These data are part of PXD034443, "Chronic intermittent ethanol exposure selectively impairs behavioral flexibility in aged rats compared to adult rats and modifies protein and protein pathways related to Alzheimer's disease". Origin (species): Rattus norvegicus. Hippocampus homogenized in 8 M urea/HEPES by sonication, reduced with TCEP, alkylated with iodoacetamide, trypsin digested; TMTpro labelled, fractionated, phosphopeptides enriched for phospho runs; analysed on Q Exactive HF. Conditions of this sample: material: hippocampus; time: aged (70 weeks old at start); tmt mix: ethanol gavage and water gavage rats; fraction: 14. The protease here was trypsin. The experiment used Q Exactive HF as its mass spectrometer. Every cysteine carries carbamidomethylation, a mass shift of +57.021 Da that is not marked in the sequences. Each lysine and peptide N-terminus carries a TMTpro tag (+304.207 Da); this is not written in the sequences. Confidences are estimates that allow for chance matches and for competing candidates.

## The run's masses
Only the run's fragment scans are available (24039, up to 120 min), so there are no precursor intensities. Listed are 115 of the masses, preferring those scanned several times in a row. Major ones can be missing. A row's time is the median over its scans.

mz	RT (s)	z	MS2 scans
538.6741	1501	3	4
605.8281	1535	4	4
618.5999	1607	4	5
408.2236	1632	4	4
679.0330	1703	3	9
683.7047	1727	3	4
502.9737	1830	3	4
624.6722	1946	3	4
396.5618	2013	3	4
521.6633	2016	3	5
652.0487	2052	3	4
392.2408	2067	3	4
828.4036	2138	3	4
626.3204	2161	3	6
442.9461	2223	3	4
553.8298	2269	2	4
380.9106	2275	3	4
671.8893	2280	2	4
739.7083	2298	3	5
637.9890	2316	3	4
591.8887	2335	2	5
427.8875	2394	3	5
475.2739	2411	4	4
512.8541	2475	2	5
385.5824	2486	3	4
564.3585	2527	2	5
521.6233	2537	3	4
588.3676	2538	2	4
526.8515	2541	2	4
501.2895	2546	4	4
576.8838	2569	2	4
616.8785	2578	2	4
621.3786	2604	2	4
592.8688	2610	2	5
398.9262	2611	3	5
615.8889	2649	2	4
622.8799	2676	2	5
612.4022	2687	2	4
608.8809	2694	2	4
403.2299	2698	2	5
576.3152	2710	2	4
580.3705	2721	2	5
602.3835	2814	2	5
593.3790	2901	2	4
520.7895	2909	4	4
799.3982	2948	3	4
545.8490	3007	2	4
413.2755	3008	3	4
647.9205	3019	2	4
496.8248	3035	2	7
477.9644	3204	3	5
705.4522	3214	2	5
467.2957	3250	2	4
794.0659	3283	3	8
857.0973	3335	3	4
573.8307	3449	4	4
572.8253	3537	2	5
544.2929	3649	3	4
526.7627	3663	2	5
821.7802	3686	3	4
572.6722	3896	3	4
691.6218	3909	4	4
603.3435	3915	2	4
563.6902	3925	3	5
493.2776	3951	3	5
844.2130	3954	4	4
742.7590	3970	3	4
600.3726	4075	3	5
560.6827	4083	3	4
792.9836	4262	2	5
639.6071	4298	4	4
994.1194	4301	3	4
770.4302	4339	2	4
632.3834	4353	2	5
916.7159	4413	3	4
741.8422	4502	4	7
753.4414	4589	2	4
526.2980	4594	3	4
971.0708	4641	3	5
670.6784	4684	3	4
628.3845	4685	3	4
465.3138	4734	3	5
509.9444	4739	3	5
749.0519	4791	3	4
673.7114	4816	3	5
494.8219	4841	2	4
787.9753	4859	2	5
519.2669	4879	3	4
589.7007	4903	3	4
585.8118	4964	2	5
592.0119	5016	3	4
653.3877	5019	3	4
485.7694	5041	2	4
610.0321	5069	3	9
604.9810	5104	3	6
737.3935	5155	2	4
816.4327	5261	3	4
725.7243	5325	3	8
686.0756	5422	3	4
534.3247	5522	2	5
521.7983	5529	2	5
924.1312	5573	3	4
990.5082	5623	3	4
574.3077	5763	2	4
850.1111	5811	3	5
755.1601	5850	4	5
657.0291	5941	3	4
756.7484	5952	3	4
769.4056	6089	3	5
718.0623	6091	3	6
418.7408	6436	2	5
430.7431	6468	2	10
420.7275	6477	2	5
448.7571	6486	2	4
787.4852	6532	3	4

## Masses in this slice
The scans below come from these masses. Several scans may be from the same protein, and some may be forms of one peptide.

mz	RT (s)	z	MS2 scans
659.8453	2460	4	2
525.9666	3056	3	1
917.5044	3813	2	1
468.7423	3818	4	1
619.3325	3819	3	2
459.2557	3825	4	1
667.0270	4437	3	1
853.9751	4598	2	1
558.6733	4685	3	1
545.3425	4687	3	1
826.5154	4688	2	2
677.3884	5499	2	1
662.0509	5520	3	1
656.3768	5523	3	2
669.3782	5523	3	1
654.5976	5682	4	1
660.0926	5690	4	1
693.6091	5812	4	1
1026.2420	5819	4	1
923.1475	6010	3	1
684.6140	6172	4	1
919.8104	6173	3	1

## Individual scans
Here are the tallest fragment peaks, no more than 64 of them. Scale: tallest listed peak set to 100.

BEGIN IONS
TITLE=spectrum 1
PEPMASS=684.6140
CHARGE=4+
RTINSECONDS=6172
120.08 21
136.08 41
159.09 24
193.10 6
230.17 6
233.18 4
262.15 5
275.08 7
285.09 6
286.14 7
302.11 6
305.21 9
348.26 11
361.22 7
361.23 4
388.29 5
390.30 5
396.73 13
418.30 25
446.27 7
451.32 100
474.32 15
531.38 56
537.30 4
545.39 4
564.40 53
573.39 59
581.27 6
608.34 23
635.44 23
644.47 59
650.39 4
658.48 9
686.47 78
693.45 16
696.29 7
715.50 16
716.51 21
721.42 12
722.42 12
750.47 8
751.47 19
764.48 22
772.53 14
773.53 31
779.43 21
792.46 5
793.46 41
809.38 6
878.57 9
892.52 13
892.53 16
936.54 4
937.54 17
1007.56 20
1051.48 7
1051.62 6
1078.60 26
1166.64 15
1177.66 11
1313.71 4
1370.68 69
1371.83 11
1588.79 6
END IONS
Putative peptide: LLLAGYDDFNCNVWDALK
How sure: 99%
Other candidates: n/a
Source protein: Guanine nucleotide-binding protein G(I)/G(S)/G(T) subunit beta-1 (Gnb1, P54311)
Ions assigned: 451.32 y1 | 644.47 b3 | 531.38 b2 | 564.40 y2 | 136.08 Imm-Y | 418.30 b1 | 159.09 Imm-W | 635.44 y3 | 120.08 Imm-F | 715.50 b4 | 772.53 b5 | 305.21 intact tag | 750.47 y4 | 390.30 a1

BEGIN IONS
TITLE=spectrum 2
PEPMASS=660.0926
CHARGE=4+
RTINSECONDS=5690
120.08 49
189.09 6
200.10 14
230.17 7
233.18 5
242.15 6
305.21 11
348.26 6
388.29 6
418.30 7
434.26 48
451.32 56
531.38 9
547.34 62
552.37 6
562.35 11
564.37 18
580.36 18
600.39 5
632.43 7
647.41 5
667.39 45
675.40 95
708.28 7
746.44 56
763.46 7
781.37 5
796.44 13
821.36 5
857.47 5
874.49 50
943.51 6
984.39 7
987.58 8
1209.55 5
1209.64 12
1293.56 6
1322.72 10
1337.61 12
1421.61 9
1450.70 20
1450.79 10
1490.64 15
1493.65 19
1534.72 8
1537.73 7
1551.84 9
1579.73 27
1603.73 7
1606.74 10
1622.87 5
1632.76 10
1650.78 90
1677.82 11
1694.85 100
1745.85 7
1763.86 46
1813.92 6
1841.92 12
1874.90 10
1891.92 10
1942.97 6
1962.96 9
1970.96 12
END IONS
Putative peptide: ELQAQIAELQEDFESEK plus a sodium ion in place of a proton (+21.982 Da), site not determined
How sure: 90%
Other candidates: n/a
Source protein: Myosin-10 (Myh10, Q9JLT0)
Ions assigned: 1694.85 b12 | 675.40 b3 | 1650.78 y11 | 547.34 b2 | 746.44 b4 | 451.32 y1 | 874.49 b5 | 120.08 Imm-F | 434.26 b1 | 1763.86 y12 | 667.39 y3 | 1579.73 y10 | 1450.70 y9 | 580.36 y2 | 200.10 internal-QA | 796.44 y4 | 1970.96 b14 | 1841.92 b13 | 1337.61 y8 | 562.35 y2-18 | 305.21 intact tag | 1677.82 b12-17 | 1874.90 y13-17 | 1632.76 y11-18 | 1891.92 y13 | 1962.96 y14 | 987.58 b6 | 1745.85 y12-18 | 1813.92 a13 | 1942.97 a14 | 242.15 internal-LQ | 943.51 y5 | 647.41 a3 | 1209.55 y7 | 781.37 y10-18^2 | 857.47 b5-17

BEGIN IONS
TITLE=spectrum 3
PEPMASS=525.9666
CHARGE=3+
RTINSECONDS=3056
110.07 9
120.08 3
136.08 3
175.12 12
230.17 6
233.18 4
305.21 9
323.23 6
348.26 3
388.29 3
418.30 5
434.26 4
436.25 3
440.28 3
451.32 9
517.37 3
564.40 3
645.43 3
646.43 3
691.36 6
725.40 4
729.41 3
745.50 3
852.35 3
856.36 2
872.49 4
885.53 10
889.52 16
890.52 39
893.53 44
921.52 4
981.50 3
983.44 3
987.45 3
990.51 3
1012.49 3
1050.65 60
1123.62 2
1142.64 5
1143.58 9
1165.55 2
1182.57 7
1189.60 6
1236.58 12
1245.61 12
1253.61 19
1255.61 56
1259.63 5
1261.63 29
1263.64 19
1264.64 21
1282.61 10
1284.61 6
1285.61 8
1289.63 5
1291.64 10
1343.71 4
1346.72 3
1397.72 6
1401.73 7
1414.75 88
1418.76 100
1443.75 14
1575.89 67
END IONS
Putative peptide: unassigned

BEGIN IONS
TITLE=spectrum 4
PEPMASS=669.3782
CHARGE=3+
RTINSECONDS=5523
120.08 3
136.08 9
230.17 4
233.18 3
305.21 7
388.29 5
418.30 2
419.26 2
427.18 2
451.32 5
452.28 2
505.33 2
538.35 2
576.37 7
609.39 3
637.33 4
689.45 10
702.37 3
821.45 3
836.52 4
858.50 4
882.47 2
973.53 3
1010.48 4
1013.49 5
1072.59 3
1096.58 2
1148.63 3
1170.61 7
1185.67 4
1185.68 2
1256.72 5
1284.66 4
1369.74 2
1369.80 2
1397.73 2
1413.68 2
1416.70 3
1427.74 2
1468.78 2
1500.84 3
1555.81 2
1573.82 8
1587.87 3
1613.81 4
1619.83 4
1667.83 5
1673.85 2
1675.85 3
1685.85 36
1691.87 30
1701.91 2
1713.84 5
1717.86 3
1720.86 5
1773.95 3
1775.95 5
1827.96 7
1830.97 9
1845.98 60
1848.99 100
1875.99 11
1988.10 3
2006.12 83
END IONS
Putative peptide: NSMIALVDNLASK with a sodium ion in place of a proton (+21.982 Da) (unlocalised)
How sure: 40%
Other candidates: n/a
Source protein: Unconventional myosin-Id (Myo1d, Q63357), if the peptide is right
Ions assigned: 2006.12 precursor | 305.21 intact tag | 1170.61 b8 | 1256.72 y9 | 451.32 y1 | 1284.66 b9 | 637.33 b3 | 836.52 y5 | 973.53 y6 | 1500.84 y11 | 1587.87 y12 | 609.39 y3 | 821.45 b5 | 1072.59 y7 | 419.26 b1 | 538.35 y2 | 1397.73 b10 | 1369.74 a10 | 1185.68 y8 | 1468.78 b11 | 1369.80 y10 | 1555.81 b12

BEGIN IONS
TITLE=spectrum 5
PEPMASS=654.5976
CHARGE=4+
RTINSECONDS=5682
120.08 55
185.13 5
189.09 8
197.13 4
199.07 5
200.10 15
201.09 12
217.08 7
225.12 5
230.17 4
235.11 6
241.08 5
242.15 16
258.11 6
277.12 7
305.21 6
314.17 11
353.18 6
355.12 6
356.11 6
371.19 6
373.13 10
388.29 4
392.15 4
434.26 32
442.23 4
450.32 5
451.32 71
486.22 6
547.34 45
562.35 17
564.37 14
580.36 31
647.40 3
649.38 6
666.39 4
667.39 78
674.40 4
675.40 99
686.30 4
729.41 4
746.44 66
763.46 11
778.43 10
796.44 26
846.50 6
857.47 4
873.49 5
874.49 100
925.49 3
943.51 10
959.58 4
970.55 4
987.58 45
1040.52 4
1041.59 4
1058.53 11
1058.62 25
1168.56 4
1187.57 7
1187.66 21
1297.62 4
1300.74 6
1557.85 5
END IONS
Relative to scan 2, this peptide measures about 21.98 Da lighter. The peaks in common include that scan's b4, b5, b6, y1, y2, y3, y4 and y5. Moved by the same mass: scan 2's y7 to 1187.57.
Putative peptide: ELQAQIAELQEDFESEK
How sure: 99%
Other candidates: n/a
Source protein: Myosin-10 (Myh10, Q9JLT0)
Ions assigned: 874.49 b5 | 675.40 b3 | 667.39 y3 | 451.32 y1 | 746.44 b4 | 120.08 Imm-F | 987.58 b6 | 547.34 b2 | 434.26 b1 | 580.36 y2 | 796.44 y4 | 1058.62 b7 | 1187.66 b8 | 562.35 y2-18 | 242.15 internal-LQ | 200.10 internal-QA | 201.09 internal-AE | 314.17 internal-IAE | 1058.53 y6 | 943.51 y5 | 373.13 internal-QED | 778.43 y4-18 | 189.09 internal-ES-28 | 217.08 internal-ES | 1187.57 y7 | 277.12 internal-FE | 486.22 internal-LQED | 1300.74 b9 | 305.21 intact tag | 353.18 internal-ELQ-18 | 846.50 a5 | 371.19 internal-ELQ | 649.38 y3-18 | 355.12 internal-QED-18 | 258.11 internal-QE | 185.13 internal-IA | 199.07 internal-ES-18 | 1557.85 b11 | 442.23 internal-QIAE | 1297.62 y8-18 | 857.47 b5-17 | 970.55 b6-17 | 392.15 internal-EDF | 1040.52 y6-18 | 729.41 b4-17 | 959.58 a6 | 1041.59 b7-17 | 647.40 a3 | 925.49 y5-18

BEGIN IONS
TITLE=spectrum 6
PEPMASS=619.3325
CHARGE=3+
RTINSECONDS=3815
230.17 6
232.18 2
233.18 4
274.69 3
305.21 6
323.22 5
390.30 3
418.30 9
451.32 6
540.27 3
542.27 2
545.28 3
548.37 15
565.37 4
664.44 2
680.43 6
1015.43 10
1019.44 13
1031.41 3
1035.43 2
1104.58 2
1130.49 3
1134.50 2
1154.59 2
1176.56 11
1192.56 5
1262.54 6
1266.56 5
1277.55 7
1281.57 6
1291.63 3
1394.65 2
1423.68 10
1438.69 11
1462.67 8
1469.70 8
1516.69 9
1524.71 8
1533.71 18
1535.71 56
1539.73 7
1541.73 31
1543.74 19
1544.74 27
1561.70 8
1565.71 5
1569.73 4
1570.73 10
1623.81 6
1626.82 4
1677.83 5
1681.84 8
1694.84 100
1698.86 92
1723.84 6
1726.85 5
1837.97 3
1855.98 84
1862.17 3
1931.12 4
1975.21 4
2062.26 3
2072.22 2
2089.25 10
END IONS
Putative peptide: LFVSGACDASAK + a sodium ion in place of a proton (+21.982 Da) (site open)
How sure: 40%
Other candidates: n/a
Source protein: Guanine nucleotide-binding protein G(I)/G(S)/G(T) subunit beta-1 (Gnb1, P54311), if the peptide is right
Ions assigned: 1855.98 precursor | 1438.69 y11 | 1176.56 b8 | 418.30 b1 | 451.32 y1 | 305.21 intact tag | 680.43 y4 | 1192.56 y9 | 565.37 b2 | 1291.63 y10 | 390.30 a1 | 664.44 b3

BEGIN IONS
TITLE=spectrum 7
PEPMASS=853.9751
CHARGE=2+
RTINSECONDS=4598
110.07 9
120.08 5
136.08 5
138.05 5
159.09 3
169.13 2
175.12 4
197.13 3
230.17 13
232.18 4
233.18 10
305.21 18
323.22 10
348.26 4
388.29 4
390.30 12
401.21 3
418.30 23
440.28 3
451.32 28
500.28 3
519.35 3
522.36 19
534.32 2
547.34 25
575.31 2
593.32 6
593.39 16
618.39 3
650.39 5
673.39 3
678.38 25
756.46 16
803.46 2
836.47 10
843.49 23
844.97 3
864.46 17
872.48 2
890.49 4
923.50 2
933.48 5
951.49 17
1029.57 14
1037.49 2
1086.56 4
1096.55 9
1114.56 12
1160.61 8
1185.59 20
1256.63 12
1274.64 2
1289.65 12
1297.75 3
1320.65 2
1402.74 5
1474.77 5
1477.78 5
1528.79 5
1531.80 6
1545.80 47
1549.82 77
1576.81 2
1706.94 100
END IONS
Putative peptide: IEMWSYAAK
How sure: 99%
Other candidates: n/a
Source protein: Golgi apparatus protein 1 (Glg1, Q62638)
Ions assigned: 1706.94 precursor | 451.32 y1 | 547.34 b2 | 678.38 b3 | 418.30 b1 | 843.49 y5 | 1185.59 b7 | 522.36 y2 | 305.21 intact tag | 864.46 b4 | 951.49 b5 | 593.39 y3 | 756.46 y4 | 1029.57 y6 | 1289.65 y8 | 390.30 a1 | 1114.56 b6 | 1256.63 b8 | 836.47 a4 | 1096.55 b6-18 | 1160.61 y7 | 933.48 b5-18 | 136.08 Imm-Y | 650.39 a3 | 1086.56 a6 | 159.09 Imm-W | 844.97 precursor-18^2 | 519.35 a2 | 923.50 a5

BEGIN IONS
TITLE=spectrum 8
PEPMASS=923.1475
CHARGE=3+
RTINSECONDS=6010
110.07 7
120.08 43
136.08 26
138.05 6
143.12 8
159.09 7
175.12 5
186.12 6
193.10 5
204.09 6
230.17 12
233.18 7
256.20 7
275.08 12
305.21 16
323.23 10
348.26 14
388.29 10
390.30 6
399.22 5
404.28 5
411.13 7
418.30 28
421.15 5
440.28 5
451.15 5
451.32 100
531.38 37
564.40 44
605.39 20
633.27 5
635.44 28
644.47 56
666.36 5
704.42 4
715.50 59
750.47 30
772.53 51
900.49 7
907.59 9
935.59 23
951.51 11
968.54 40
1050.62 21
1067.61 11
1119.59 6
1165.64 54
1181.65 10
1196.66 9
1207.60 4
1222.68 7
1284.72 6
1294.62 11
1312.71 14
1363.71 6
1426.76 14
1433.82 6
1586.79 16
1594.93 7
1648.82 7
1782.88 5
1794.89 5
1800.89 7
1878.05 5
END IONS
Against scan 1, the neutral mass is about 31.99 Da heavier. Shared peaks include scan 1's b2, b3, b4, b5, y1, y2, y3 and y4.
Putative peptide: LLLAGYDDFNCNVW(+31.99)DALK
How sure: 90%
Other candidates: n/a
Source protein: Guanine nucleotide-binding protein G(I)/G(S)/G(T) subunit beta-1 (Gnb1, P54311)
Ions assigned: 451.32 y1 | 715.50 b4 | 644.47 b3 | 1165.64 b8 | 772.53 b5 | 564.40 y2 | 120.08 Imm-F | 968.54 y5 | 531.38 b2 | 750.47 y4 | 418.30 b1 | 635.44 y3 | 136.08 Imm-Y | 935.59 b6 | 1050.62 b7 | 305.21 intact tag | 1586.79 b11 | 1426.76 b10 | 1312.71 b9 | 275.08 internal-NC | 951.51 y5-17 | 1067.61 y6 | 1181.65 y7 | 907.59 a6 | 159.09 Imm-W | 390.30 a1 | 1284.72 a9 | 451.15 internal-GYDD | 1782.88 b13-17

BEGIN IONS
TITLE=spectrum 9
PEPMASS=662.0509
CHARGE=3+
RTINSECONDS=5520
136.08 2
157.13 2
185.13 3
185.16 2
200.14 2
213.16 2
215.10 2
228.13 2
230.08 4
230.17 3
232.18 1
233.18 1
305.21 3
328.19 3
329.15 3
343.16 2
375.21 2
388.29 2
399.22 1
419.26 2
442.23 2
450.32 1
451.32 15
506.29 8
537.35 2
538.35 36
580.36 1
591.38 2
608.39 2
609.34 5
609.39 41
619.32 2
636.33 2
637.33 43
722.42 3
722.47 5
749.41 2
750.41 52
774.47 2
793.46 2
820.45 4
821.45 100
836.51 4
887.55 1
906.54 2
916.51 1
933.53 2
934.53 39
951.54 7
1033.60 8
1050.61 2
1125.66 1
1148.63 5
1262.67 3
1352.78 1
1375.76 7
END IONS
Putative peptide: NSMIALVDNLASK
How sure: 99%
Other candidates: n/a
Source protein: Unconventional myosin-Id (Myo1d, Q63357)
Ions assigned: 821.45 b5 | 750.41 b4 | 637.33 b3 | 609.39 y3 | 934.53 b6 | 538.35 y2 | 451.32 y1 | 1033.60 b7 | 506.29 b2 | 1375.76 b10 | 951.54 y6 | 609.34 a3 | 1148.63 b8 | 722.47 y4 | 836.51 y5 | 230.08 internal-DN | 1262.67 b9 | 185.13 internal-IA | 722.42 a4 | 329.15 internal-VDN | 305.21 intact tag | 328.19 internal-LVD | 157.13 internal-IA-28 | 591.38 y3-18 | 1050.61 y7 | 793.46 a5 | 933.53 y6-18 | 343.16 internal-DNL | 185.16 internal-LV-28 | 200.14 internal-NL-28 | 213.16 internal-LV | 442.23 internal-LVDN | 419.26 b1 | 215.10 internal-VD | 906.54 a6 | 619.32 b3-18 | 228.13 internal-NL | 399.22 internal-ALVD

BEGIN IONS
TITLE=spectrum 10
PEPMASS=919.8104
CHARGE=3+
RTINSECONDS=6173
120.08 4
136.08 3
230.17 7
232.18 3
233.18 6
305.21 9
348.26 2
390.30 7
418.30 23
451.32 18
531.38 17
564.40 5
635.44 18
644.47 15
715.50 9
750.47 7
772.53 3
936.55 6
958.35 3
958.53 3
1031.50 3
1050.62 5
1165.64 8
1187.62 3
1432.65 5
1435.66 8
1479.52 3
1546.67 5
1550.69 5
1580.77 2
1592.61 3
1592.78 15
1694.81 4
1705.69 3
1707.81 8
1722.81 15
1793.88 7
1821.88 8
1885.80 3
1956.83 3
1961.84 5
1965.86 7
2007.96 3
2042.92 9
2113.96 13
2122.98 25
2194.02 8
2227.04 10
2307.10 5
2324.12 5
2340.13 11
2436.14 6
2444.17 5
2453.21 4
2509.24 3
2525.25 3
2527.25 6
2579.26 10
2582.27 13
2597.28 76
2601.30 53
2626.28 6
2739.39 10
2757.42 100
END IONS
Against scan 1, the neutral mass is about 21.98 Da heavier. Recurring here: scan 1's b2, b3, b4, b5, y1, y2, y3 and y4.
Putative peptide: LLLAGYDDFNCNVWDALK with a sodium ion in place of a proton (+21.982 Da); the site is not settled
How sure: 90%
Other candidates: n/a
Source protein: Guanine nucleotide-binding protein G(I)/G(S)/G(T) subunit beta-1 (Gnb1, P54311)
Ions assigned: 2757.42 precursor | 2122.98 b15 | 418.30 b1 | 451.32 y1 | 635.44 y3 | 531.38 b2 | 1722.81 b12 | 644.47 b3 | 2113.96 y15 | 2340.13 y17 | 2227.04 y16 | 2042.92 y14 | 305.21 intact tag | 715.50 b4 | 1707.81 y11 | 1821.88 b13 | 2194.02 b16 | 1793.88 a13 | 390.30 a1 | 750.47 y4 | 936.55 y5 | 1050.62 b7 | 564.40 y2 | 2307.10 b17 | 120.08 Imm-F | 1694.81 a12 | 772.53 b5 | 1187.62 b8 | 2007.96 b14 | 136.08 Imm-Y

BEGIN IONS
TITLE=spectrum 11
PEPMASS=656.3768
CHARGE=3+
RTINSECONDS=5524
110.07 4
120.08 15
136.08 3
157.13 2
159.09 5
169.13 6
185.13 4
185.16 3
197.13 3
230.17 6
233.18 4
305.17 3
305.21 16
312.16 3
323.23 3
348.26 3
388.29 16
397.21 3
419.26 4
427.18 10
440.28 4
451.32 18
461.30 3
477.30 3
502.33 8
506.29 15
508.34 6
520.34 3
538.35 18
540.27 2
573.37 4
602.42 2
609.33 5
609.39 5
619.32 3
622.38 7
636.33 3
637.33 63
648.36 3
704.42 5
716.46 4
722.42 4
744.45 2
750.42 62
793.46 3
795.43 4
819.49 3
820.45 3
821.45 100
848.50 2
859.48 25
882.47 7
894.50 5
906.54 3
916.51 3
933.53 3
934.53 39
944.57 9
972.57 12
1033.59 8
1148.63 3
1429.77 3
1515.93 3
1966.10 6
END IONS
Relative to scan 9, the neutral mass is about 17.02 Da lighter. Recurring here: that scan's b3, b4, b5, b6, b8, y1, y2 and y3. Moved by the same mass: scan 9's y5 to 819.49.
Putative peptide: NSMIALVDN(-17.03)LASK
How sure: 70%
Other candidates: n/a
Source protein: Unconventional myosin-Id (Myo1d, Q63357), if the peptide is right
Ions assigned: 821.45 b5 | 637.33 b3 | 750.42 b4 | 934.53 b6 | 451.32 y1 | 538.35 y2 | 305.21 intact tag | 506.29 b2 | 609.39 y3 | 609.33 a3 | 722.42 a4 | 419.26 b1 | 185.13 internal-IA | 916.51 y6-18 | 819.49 y5 | 793.46 a5 | 619.32 b3-18 | 520.34 y2-18 | 1429.77 b11 | 1148.63 b8 | 906.54 a6 | 157.13 internal-IA-28

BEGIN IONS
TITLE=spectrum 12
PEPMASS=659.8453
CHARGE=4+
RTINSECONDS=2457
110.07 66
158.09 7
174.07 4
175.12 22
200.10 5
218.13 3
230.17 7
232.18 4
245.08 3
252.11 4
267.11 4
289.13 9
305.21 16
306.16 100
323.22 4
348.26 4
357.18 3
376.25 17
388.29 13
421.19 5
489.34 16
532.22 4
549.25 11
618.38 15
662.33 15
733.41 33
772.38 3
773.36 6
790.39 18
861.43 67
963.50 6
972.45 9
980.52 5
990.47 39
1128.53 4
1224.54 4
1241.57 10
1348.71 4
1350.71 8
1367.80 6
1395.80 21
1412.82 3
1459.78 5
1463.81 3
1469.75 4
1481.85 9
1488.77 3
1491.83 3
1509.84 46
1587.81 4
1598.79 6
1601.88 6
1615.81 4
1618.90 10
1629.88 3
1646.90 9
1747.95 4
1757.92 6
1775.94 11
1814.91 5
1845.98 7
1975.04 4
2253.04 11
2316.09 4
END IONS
Putative peptide: ALEDETKNHEAQIQDMR
How sure: 99%
Other candidates: n/a
Source protein: Myosin-10 (Myh10, Q9JLT0)
Ions assigned: 306.16 y2 | 861.43 y7 | 110.07 Imm-H | 1509.84 b8 | 990.47 y8 | 733.41 b4 | 175.12 y1 | 1395.80 b7 | 790.39 y6 | 376.25 b1 | 305.21 intact tag | 489.34 b2 | 618.38 b3 | 662.33 y5 | 549.25 y4 | 1775.94 b10 | 1241.57 y10 | 1618.90 a9 | 1481.85 a8 | 1646.90 b9 | 289.13 y2-17 | 972.45 y8-18 | 158.09 y1-17 | 773.36 y6-17 | 1367.80 a7 | 1757.92 b10-18 | 963.50 b6 | 200.10 internal-AQ | 421.19 y3 | 1224.54 y10-17 | 1975.04 b12 | 348.26 a1 | 252.11 internal-NH | 267.11 internal-HE | 1747.95 a10 | 532.22 y4-17 | 245.08 internal-ED | 357.18 internal-IQD | 1491.83 b8-18 | 1629.88 b9-17 | 772.38 y6-18

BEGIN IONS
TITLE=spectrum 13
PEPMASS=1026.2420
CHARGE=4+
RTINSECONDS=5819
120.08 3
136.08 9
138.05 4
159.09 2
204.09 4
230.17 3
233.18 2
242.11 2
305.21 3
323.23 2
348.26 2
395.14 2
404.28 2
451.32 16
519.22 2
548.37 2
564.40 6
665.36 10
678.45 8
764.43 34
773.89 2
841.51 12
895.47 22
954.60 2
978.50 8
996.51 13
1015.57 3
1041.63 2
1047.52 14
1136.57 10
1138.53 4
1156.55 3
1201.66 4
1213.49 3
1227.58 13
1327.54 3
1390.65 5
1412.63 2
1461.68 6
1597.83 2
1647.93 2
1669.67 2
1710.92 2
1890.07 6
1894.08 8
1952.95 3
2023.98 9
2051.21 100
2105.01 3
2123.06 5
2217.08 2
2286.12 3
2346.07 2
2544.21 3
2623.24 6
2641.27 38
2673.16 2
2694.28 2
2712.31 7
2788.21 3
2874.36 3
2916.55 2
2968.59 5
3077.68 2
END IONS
Putative peptide: SSWVMTCAYAPSGNYVACGGLDNICSIYNLK plus a sodium ion in place of a proton (+21.982 Da), site not determined
How sure: 90%
Other candidates: n/a
Source protein: Guanine nucleotide-binding protein G(I)/G(S)/G(T) subunit beta-1 (Gnb1, P54311) (or a close relative)
Ions assigned: 2641.27 y21 | 764.43 b4 | 895.47 b5 | 451.32 y1 | 1227.58 b8 | 996.51 b6 | 841.51 y4 | 665.36 b3 | 2023.98 y15 | 136.08 Imm-Y | 978.50 b6-18 | 678.45 y3 | 2712.31 y22 | 2623.24 y21-18 | 564.40 y2 | 1461.68 b10 | 1390.65 b9 | 2123.06 y16 | 1201.66 y7 | 1138.53 b7-18 | 2788.21 b23 | 1156.55 b7 | 1952.95 y14 | 305.21 intact tag | 2544.21 y20 | 2286.12 y17 | 1041.63 y6 | 519.22 internal-PSGNY | 242.11 internal-PSG | 2694.28 y22-18 | 159.09 Imm-W | 395.14 internal-CAY | 954.60 y5

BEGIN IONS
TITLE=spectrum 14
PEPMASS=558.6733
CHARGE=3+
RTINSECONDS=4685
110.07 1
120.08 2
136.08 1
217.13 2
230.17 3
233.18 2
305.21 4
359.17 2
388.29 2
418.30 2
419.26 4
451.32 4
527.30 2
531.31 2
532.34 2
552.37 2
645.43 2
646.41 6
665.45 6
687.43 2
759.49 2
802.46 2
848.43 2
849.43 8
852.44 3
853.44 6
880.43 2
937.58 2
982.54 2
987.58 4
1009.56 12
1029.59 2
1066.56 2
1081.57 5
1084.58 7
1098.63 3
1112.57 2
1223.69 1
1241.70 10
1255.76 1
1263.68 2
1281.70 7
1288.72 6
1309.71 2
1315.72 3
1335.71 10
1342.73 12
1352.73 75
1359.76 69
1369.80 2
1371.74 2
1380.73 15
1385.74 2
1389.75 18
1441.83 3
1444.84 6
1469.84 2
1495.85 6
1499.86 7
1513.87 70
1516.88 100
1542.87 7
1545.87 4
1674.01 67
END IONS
Putative peptide: NLLQVDLTK with a sodium ion in place of a proton (+21.982 Da); the site is not settled
How sure: 40%
Other candidates: n/a
Source protein: cAMP-dependent protein kinase catalytic subunit beta (Prkacb, P68182) (or a close relative), if the peptide is right
Ions assigned: 1674.01 precursor | 1009.56 b6 | 665.45 y3 | 305.21 intact tag | 451.32 y1 | 419.26 b1 | 532.34 b2 | 645.43 b3 | 1029.59 y6 | 802.46 y4 | 552.37 y2 | 1255.76 y8 | 1223.69 b8

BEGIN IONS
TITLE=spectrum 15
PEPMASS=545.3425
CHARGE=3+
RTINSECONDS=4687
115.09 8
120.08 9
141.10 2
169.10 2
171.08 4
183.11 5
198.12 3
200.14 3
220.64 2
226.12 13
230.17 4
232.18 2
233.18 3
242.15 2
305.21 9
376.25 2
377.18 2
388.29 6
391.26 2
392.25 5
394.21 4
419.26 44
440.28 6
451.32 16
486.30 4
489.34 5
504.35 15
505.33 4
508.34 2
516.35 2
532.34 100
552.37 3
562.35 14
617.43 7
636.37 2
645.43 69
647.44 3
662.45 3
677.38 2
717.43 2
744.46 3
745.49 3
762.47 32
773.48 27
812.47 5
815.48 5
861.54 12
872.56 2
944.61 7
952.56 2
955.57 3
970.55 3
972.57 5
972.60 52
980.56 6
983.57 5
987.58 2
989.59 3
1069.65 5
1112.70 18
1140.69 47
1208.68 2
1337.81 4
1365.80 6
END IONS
Putative peptide: NLLQVDLT(-18.01)K
How sure: 85%
Other candidates: n/a
Source protein: cAMP-dependent protein kinase catalytic subunit beta (Prkacb, P68182) (or a close relative)
Ions assigned: 532.34 b2 | 645.43 b3 | 419.26 b1 | 762.47 y4 | 773.48 b4 | 451.32 y1 | 504.35 a2 | 861.54 y5 | 305.21 intact tag | 617.43 a3 | 972.57 y6-17 | 745.49 a4 | 744.46 y4-18 | 647.44 y3 | 970.55 b6-17 | 989.59 y6 | 987.58 b6 | 391.26 a1 | 516.35 y2-18 | 242.15 internal-LQ | 872.56 b5

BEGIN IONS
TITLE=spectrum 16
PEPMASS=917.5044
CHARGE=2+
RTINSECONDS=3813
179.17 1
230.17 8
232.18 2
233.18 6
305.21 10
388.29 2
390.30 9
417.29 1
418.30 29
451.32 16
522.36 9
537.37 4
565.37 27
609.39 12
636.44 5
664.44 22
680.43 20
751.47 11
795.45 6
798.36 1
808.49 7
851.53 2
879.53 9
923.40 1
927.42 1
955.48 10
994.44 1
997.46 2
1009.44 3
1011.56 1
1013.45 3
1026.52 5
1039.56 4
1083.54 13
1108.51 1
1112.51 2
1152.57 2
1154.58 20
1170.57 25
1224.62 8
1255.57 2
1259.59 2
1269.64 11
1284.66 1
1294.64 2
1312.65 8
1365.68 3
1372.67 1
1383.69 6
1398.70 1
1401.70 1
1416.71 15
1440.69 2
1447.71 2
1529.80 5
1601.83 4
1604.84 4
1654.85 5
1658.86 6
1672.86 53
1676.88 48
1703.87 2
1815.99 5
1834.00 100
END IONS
Putative peptide: LFVSGACDASAK
How sure: 99%
Other candidates: n/a
Source protein: Guanine nucleotide-binding protein G(I)/G(S)/G(T) subunit beta-1 (Gnb1, P54311)
Ions assigned: 1834.00 precursor | 418.30 b1 | 565.37 b2 | 1170.57 y9 | 664.44 b3 | 1154.58 b8 | 680.43 y4 | 451.32 y1 | 1416.71 y11 | 1083.54 y8 | 609.39 y3 | 1269.64 y10 | 751.47 b4 | 955.48 y6 | 305.21 intact tag | 522.36 y2 | 390.30 a1 | 879.53 b6 | 1312.65 b10 | 808.49 b5 | 795.45 y5 | 1383.69 b11 | 636.44 a3 | 1026.52 y7 | 537.37 a2 | 1039.56 b7 | 1365.68 b11-18 | 851.53 a6 | 1294.64 b10-18 | 1152.57 y9-18 | 1284.66 a10 | 1398.70 y11-18 | 1011.56 a7

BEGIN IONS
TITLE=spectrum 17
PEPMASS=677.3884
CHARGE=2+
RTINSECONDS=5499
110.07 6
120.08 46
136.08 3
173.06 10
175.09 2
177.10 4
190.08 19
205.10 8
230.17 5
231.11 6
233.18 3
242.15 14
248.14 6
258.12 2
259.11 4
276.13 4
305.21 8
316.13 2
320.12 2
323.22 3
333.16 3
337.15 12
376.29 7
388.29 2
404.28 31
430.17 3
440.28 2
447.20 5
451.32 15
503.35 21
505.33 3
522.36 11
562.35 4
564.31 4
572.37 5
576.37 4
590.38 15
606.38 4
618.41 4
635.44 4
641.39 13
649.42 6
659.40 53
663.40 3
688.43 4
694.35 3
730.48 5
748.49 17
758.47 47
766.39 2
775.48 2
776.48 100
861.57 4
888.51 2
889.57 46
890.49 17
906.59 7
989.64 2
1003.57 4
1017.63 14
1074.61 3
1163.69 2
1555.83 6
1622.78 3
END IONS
Putative peptide: VVSSVLQFGN
How sure: 99%
Other candidates: n/a
Source protein: Myosin-10 (Myh10, Q9JLT0)
Ions assigned: 776.48 b5 | 659.40 b4-18 | 758.47 b5-18 | 889.57 b6 | 120.08 Imm-F | 404.28 b1 | 503.35 b2 | 190.08 y2 | 748.49 a5 | 590.38 b3 | 1017.63 b7 | 242.15 internal-LQ | 337.15 y3 | 173.06 y2-17 | 205.10 internal-FG | 305.21 intact tag | 376.29 a1 | 248.14 internal-QF-28 | 572.37 b3-18 | 447.20 y4-18 | 276.13 internal-QF | 177.10 internal-FG-28 | 861.57 a6 | 333.16 internal-QFG | 989.64 a7 | 320.12 y3-17

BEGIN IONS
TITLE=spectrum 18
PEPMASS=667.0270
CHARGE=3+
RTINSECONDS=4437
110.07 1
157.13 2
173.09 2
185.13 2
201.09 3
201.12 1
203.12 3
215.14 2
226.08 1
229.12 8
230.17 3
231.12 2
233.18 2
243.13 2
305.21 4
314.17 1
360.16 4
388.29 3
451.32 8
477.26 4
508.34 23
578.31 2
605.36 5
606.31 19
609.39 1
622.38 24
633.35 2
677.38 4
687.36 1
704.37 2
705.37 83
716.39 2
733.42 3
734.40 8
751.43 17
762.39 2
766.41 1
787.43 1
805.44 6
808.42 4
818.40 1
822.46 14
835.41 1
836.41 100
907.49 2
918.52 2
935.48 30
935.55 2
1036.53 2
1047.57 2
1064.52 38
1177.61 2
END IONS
Putative peptide: GDEVMVELAENGK
How sure: 99%
Other candidates: n/a
Source protein: Myosin-10 (Myh10, Q9JLT0)
Ions assigned: 836.41 b5 | 705.37 b4 | 1064.52 b7 | 935.48 b6 | 622.38 y3 | 508.34 y2 | 606.31 b3 | 751.43 y4 | 822.46 y5 | 451.32 y1 | 734.40 y4-17 | 229.12 internal-EV | 805.44 y5-17 | 605.36 y3-17 | 477.26 b2 | 677.38 a4 | 360.16 internal-EVM | 305.21 intact tag | 808.42 a5 | 733.42 y4-18 | 201.09 internal-AE | 203.12 internal-VM-28 | 231.12 internal-VM | 185.13 internal-LA | 215.14 internal-EL-28 | 935.55 y6 | 243.13 internal-EL | 157.13 internal-LA-28 | 1036.53 a7 | 1177.61 b8 | 578.31 a3 | 907.49 a6 | 1047.57 y7-17 | 173.09 internal-AE-28 | 918.52 y6-17 | 201.12 internal-EV-28 | 818.40 b5-18 | 314.17 internal-ELA | 687.36 b4-18

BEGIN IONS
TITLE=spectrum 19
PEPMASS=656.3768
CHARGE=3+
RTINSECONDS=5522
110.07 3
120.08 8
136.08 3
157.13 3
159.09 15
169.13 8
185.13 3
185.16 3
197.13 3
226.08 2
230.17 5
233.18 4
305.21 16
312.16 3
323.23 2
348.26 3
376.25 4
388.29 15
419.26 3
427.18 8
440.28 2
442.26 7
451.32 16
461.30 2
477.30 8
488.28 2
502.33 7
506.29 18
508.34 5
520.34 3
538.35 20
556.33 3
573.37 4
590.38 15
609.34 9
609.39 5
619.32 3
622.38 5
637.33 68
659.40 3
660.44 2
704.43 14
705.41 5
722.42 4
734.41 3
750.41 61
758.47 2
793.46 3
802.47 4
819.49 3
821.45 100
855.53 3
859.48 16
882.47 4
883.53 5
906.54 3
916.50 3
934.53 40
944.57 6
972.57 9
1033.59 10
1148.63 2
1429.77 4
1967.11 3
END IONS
Against scan 9, the neutral mass is about 17.02 Da lighter. Recurring here: scan 9's b3, b4, b5, b6, b8, y1, y2 and y3. Shifted by that mass: scan 9's y5 to 819.49.
Putative peptide: NSMIALVDN(-17.03)LASK
How sure: 75%
Other candidates: n/a
Source protein: Unconventional myosin-Id (Myo1d, Q63357), if the peptide is right
Ions assigned: 821.45 b5 | 637.33 b3 | 750.41 b4 | 934.53 b6 | 538.35 y2 | 506.29 b2 | 451.32 y1 | 305.21 intact tag | 609.34 a3 | 609.39 y3 | 722.42 a4 | 802.47 y5-17 | 1429.77 b11 | 916.50 y6-18 | 419.26 b1 | 185.13 internal-IA | 520.34 y2-18 | 157.13 internal-IA-28 | 819.49 y5 | 793.46 a5 | 619.32 b3-18 | 1967.11 precursor | 906.54 a6 | 488.28 b2-18 | 1148.63 b8

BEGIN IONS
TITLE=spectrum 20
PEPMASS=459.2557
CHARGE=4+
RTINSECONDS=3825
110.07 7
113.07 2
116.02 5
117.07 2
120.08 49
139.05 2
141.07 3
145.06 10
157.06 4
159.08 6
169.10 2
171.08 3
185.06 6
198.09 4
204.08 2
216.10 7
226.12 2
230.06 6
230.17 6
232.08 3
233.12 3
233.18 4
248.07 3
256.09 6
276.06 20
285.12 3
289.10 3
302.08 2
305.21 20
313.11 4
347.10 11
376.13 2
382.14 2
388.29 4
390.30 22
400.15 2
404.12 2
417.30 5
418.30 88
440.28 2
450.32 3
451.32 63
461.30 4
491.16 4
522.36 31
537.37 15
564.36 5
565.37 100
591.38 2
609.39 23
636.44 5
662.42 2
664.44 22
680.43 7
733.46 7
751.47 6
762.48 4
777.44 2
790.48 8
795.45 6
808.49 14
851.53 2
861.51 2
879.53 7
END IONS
Same neutral mass as scan 16, in a different charge state and at about the same time. The peaks in common include scan 16's b4, b5, b6, y1, y2, y3, y4 and y5.
Putative peptide: LFVSGACDASAK
How sure: 99%
Other candidates: n/a
Source protein: Guanine nucleotide-binding protein G(I)/G(S)/G(T) subunit beta-1 (Gnb1, P54311)
Ions assigned: 565.37 b2 | 418.30 b1 | 451.32 y1 | 120.08 Imm-F | 522.36 y2 | 609.39 y3 | 664.44 b3 | 390.30 a1 | 305.21 intact tag | 276.06 internal-CD | 537.37 a2 | 808.49 b5 | 347.10 internal-ACD | 145.06 internal-SG | 790.48 b5-18 | 680.43 y4 | 879.53 b6 | 733.46 b4-18 | 216.10 internal-SGA | 751.47 b4 | 795.45 y5 | 159.08 internal-AS | 636.44 a3 | 198.09 internal-SGA-18 | 289.10 internal-GAC | 141.07 internal-AS-18 | 248.07 internal-CD-28 | 232.08 internal-AC | 591.38 y3-18 | 777.44 y5-18 | 662.42 y4-18 | 851.53 a6 | 117.07 internal-SG-28 | 376.13 internal-SGAC | 204.08 internal-AC-28 | 861.51 b6-18 | 404.12 internal-GACD

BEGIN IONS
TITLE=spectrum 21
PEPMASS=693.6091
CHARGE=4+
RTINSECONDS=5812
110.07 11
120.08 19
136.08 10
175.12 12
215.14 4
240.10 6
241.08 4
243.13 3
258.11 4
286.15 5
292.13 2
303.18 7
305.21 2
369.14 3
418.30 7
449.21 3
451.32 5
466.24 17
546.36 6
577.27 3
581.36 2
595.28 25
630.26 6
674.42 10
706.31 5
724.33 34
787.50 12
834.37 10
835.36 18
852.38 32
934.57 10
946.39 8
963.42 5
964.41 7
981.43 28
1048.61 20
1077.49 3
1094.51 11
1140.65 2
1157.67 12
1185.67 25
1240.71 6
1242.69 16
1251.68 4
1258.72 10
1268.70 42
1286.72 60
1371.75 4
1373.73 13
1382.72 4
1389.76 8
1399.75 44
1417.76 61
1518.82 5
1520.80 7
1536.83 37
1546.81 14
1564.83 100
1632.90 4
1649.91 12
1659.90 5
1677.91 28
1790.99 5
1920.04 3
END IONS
Putative peptide: LQQLFNHTMFILEQEEYQR
How sure: 99%
Other candidates: n/a
Source protein: Myosin-10 (Myh10, Q9JLT0) (or a close relative)
Ions assigned: 1564.83 b10 | 1417.76 b9 | 1286.72 b8 | 1399.75 b9-18 | 1268.70 b8-18 | 1536.83 a10 | 724.33 y5 | 852.38 y6 | 1677.91 b11 | 981.43 y7 | 595.28 y4 | 1185.67 b7 | 1048.61 b6 | 120.08 Imm-F | 835.36 y6-17 | 466.24 y3 | 1546.81 b10-18 | 787.50 b4 | 1157.67 a7 | 175.12 y1 | 1649.91 a11 | 110.07 Imm-H | 1094.51 y8 | 934.57 b5 | 1258.72 a8 | 674.42 b3 | 834.37 y6-18 | 136.08 Imm-Y | 1389.76 a9 | 303.18 y2 | 418.30 b1 | 240.10 internal-EQ-18 | 546.36 b2 | 286.15 y2-17 | 706.31 y5-18 | 1790.99 b12 | 963.42 y7-18 | 1659.90 b11-18 | 258.11 internal-EQ | 215.14 internal-LE-28 | 577.27 y4-18 | 243.13 internal-LE | 449.21 y3-17 | 1077.49 y8-17 | 1920.04 b13 | 305.21 intact tag | 292.13 internal-YQ

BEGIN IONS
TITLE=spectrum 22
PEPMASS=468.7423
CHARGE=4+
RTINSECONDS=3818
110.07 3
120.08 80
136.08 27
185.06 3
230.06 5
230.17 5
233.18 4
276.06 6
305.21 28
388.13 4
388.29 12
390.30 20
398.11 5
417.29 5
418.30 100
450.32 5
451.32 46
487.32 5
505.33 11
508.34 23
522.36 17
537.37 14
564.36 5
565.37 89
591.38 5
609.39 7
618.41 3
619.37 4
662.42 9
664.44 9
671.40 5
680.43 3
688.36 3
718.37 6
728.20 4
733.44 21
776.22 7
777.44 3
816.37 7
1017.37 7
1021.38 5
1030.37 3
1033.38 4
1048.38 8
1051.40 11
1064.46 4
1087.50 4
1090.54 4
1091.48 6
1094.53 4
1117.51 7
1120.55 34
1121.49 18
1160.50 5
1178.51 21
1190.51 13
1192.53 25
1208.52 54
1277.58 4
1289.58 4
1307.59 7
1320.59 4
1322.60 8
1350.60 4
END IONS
Compared with scan 16, the neutral mass is about 37.95 Da heavier. The peaks in common include that scan's b1, b2, b3, y1, y2, y3 and y4. Shifted by that mass: that scan's b8 to 1192.53, b10 to 1350.60, y7 to 1064.46, y8 to 1121.49, y9 to 1208.52.
Putative peptide: LFVSGACDASAK and a calcium ion in place of two protons (+37.947 Da), position not fixed by the fragments
How sure: 90%
Other candidates: n/a
Source protein: Guanine nucleotide-binding protein G(I)/G(S)/G(T) subunit beta-1 (Gnb1, P54311)
Ions assigned: 418.30 b1 | 565.37 b2 | 120.08 Imm-F | 1208.52 y9 | 451.32 y1 | 305.21 intact tag | 1192.53 b8 | 390.30 a1 | 1121.49 y8 | 522.36 y2 | 537.37 a2 | 1190.51 y9-18 | 505.33 y2-17 | 662.42 y4-18 | 664.44 b3 | 1322.60 a10 | 816.37 y5-17 | 609.39 y3 | 1307.59 y10 | 591.38 y3-18 | 1350.60 b10 | 1289.58 y10-18 | 1064.46 y7 | 680.43 y4

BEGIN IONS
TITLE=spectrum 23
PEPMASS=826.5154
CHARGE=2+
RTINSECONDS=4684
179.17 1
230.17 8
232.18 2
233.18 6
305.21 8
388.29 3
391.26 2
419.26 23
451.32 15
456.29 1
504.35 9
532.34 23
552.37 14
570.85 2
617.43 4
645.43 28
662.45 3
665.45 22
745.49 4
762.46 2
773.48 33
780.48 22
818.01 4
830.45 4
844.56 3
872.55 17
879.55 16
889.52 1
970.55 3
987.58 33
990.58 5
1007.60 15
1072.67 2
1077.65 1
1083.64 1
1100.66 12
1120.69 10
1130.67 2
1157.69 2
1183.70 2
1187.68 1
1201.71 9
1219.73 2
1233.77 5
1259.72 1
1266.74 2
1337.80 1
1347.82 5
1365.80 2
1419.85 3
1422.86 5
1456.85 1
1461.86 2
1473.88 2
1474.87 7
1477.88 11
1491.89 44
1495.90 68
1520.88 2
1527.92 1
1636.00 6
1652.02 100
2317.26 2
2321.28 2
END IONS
Relative to scan 15, this peptide measures about 18.01 Da heavier. Recurring here: scan 15's b1, b2, b3, b4, b5, b6 and y1. Moved by the same mass: that scan's y3 to 665.45, y4 to 780.48, y5 to 879.55, y6 to 1007.60.
Putative peptide: NLLQVDLTK
How sure: 99%
Other candidates: n/a
Source protein: cAMP-dependent protein kinase catalytic subunit beta (Prkacb, P68182) (or a close relative)
Ions assigned: 1652.02 precursor | 773.48 b4 | 987.58 b6 | 645.43 b3 | 532.34 b2 | 419.26 b1 | 665.45 y3 | 780.48 y4 | 872.55 b5 | 879.55 y5 | 451.32 y1 | 1007.60 y6 | 552.37 y2 | 1100.66 b7 | 1120.69 y7 | 504.35 a2 | 1201.71 b8 | 305.21 intact tag | 990.58 y6-17 | 1233.77 y8 | 617.43 a3 | 745.49 a4 | 818.01 precursor-17^2 | 970.55 b6-17 | 844.56 a5 | 391.26 a1 | 1183.70 b8-18 | 1072.67 a7 | 1083.64 b7-17

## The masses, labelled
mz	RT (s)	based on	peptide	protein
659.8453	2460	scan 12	ALEDETKNHEAQIQDMR	Myh10
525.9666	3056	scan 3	not assigned	-
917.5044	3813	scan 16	LFVSGACDASAK	Gnb1
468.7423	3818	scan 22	LFVSGACDASAK, carrying a calcium ion in place of two protons (+37.947 Da) at an undetermined site	Gnb1
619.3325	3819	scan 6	LFVSGACDASAK plus a sodium ion in place of a proton (+21.982 Da), site not determined (only a guess)	Gnb1, if the peptide is right
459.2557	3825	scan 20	LFVSGACDASAK	Gnb1
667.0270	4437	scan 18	GDEVMVELAENGK	Myh10
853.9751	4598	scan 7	IEMWSYAAK	Glg1
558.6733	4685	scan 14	NLLQVDLTK and a sodium ion in place of a proton (+21.982 Da), position not fixed by the fragments (only a guess)	Prkacb (or a close relative), if the peptide is right
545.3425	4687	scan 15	NLLQVDLT(-18.01)K	Prkacb (or a close relative)
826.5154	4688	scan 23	NLLQVDLTK	Prkacb (or a close relative)
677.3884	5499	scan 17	VVSSVLQFGN	Myh10
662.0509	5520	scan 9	NSMIALVDNLASK	Myo1d
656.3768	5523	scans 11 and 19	NSMIALVDN(-17.03)LASK (uncertain)	Myo1d, if the peptide is right
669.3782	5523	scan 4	NSMIALVDNLASK, carrying a sodium ion in place of a proton (+21.982 Da) at an undetermined site (only a guess)	Myo1d, if the peptide is right
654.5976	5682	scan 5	ELQAQIAELQEDFESEK	Myh10
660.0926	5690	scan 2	ELQAQIAELQEDFESEK, carrying a sodium ion in place of a proton (+21.982 Da) at an undetermined site	Myh10
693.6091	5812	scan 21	LQQLFNHTMFILEQEEYQR	Myh10 (or a close relative)
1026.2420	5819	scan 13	SSWVMTCAYAPSGNYVACGGLDNICSIYNLK with a sodium ion in place of a proton (+21.982 Da); the site is not settled	Gnb1 (or a close relative)
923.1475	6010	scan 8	LLLAGYDDFNCNVW(+31.99)DALK	Gnb1
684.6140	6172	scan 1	LLLAGYDDFNCNVWDALK	Gnb1
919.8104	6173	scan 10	LLLAGYDDFNCNVWDALK with a sodium ion in place of a proton (+21.982 Da); the site is not settled	Gnb1

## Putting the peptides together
- Scans 1, 8, 10, 13, 16, 20 and 22: 3 peptides of Guanine nucleotide-binding protein G(I)/G(S)/G(T) subunit beta-1 (Gnb1, P54311). These scans cover residues 97-127, 198-209 and 284-301 of its 340 residues. 1 of the peptides could also come from a close relative. Scan 6 may belong here too.
- Scans 2, 5, 12, 17, 18 and 21: 5 peptides of Myosin-10 (Myh10, Q9JLT0). These scans cover residues 55-67, 349-358, 483-501, 1115-1131 and 1182-1198 of its 1976 residues. 1 of the peptides could also come from a close relative.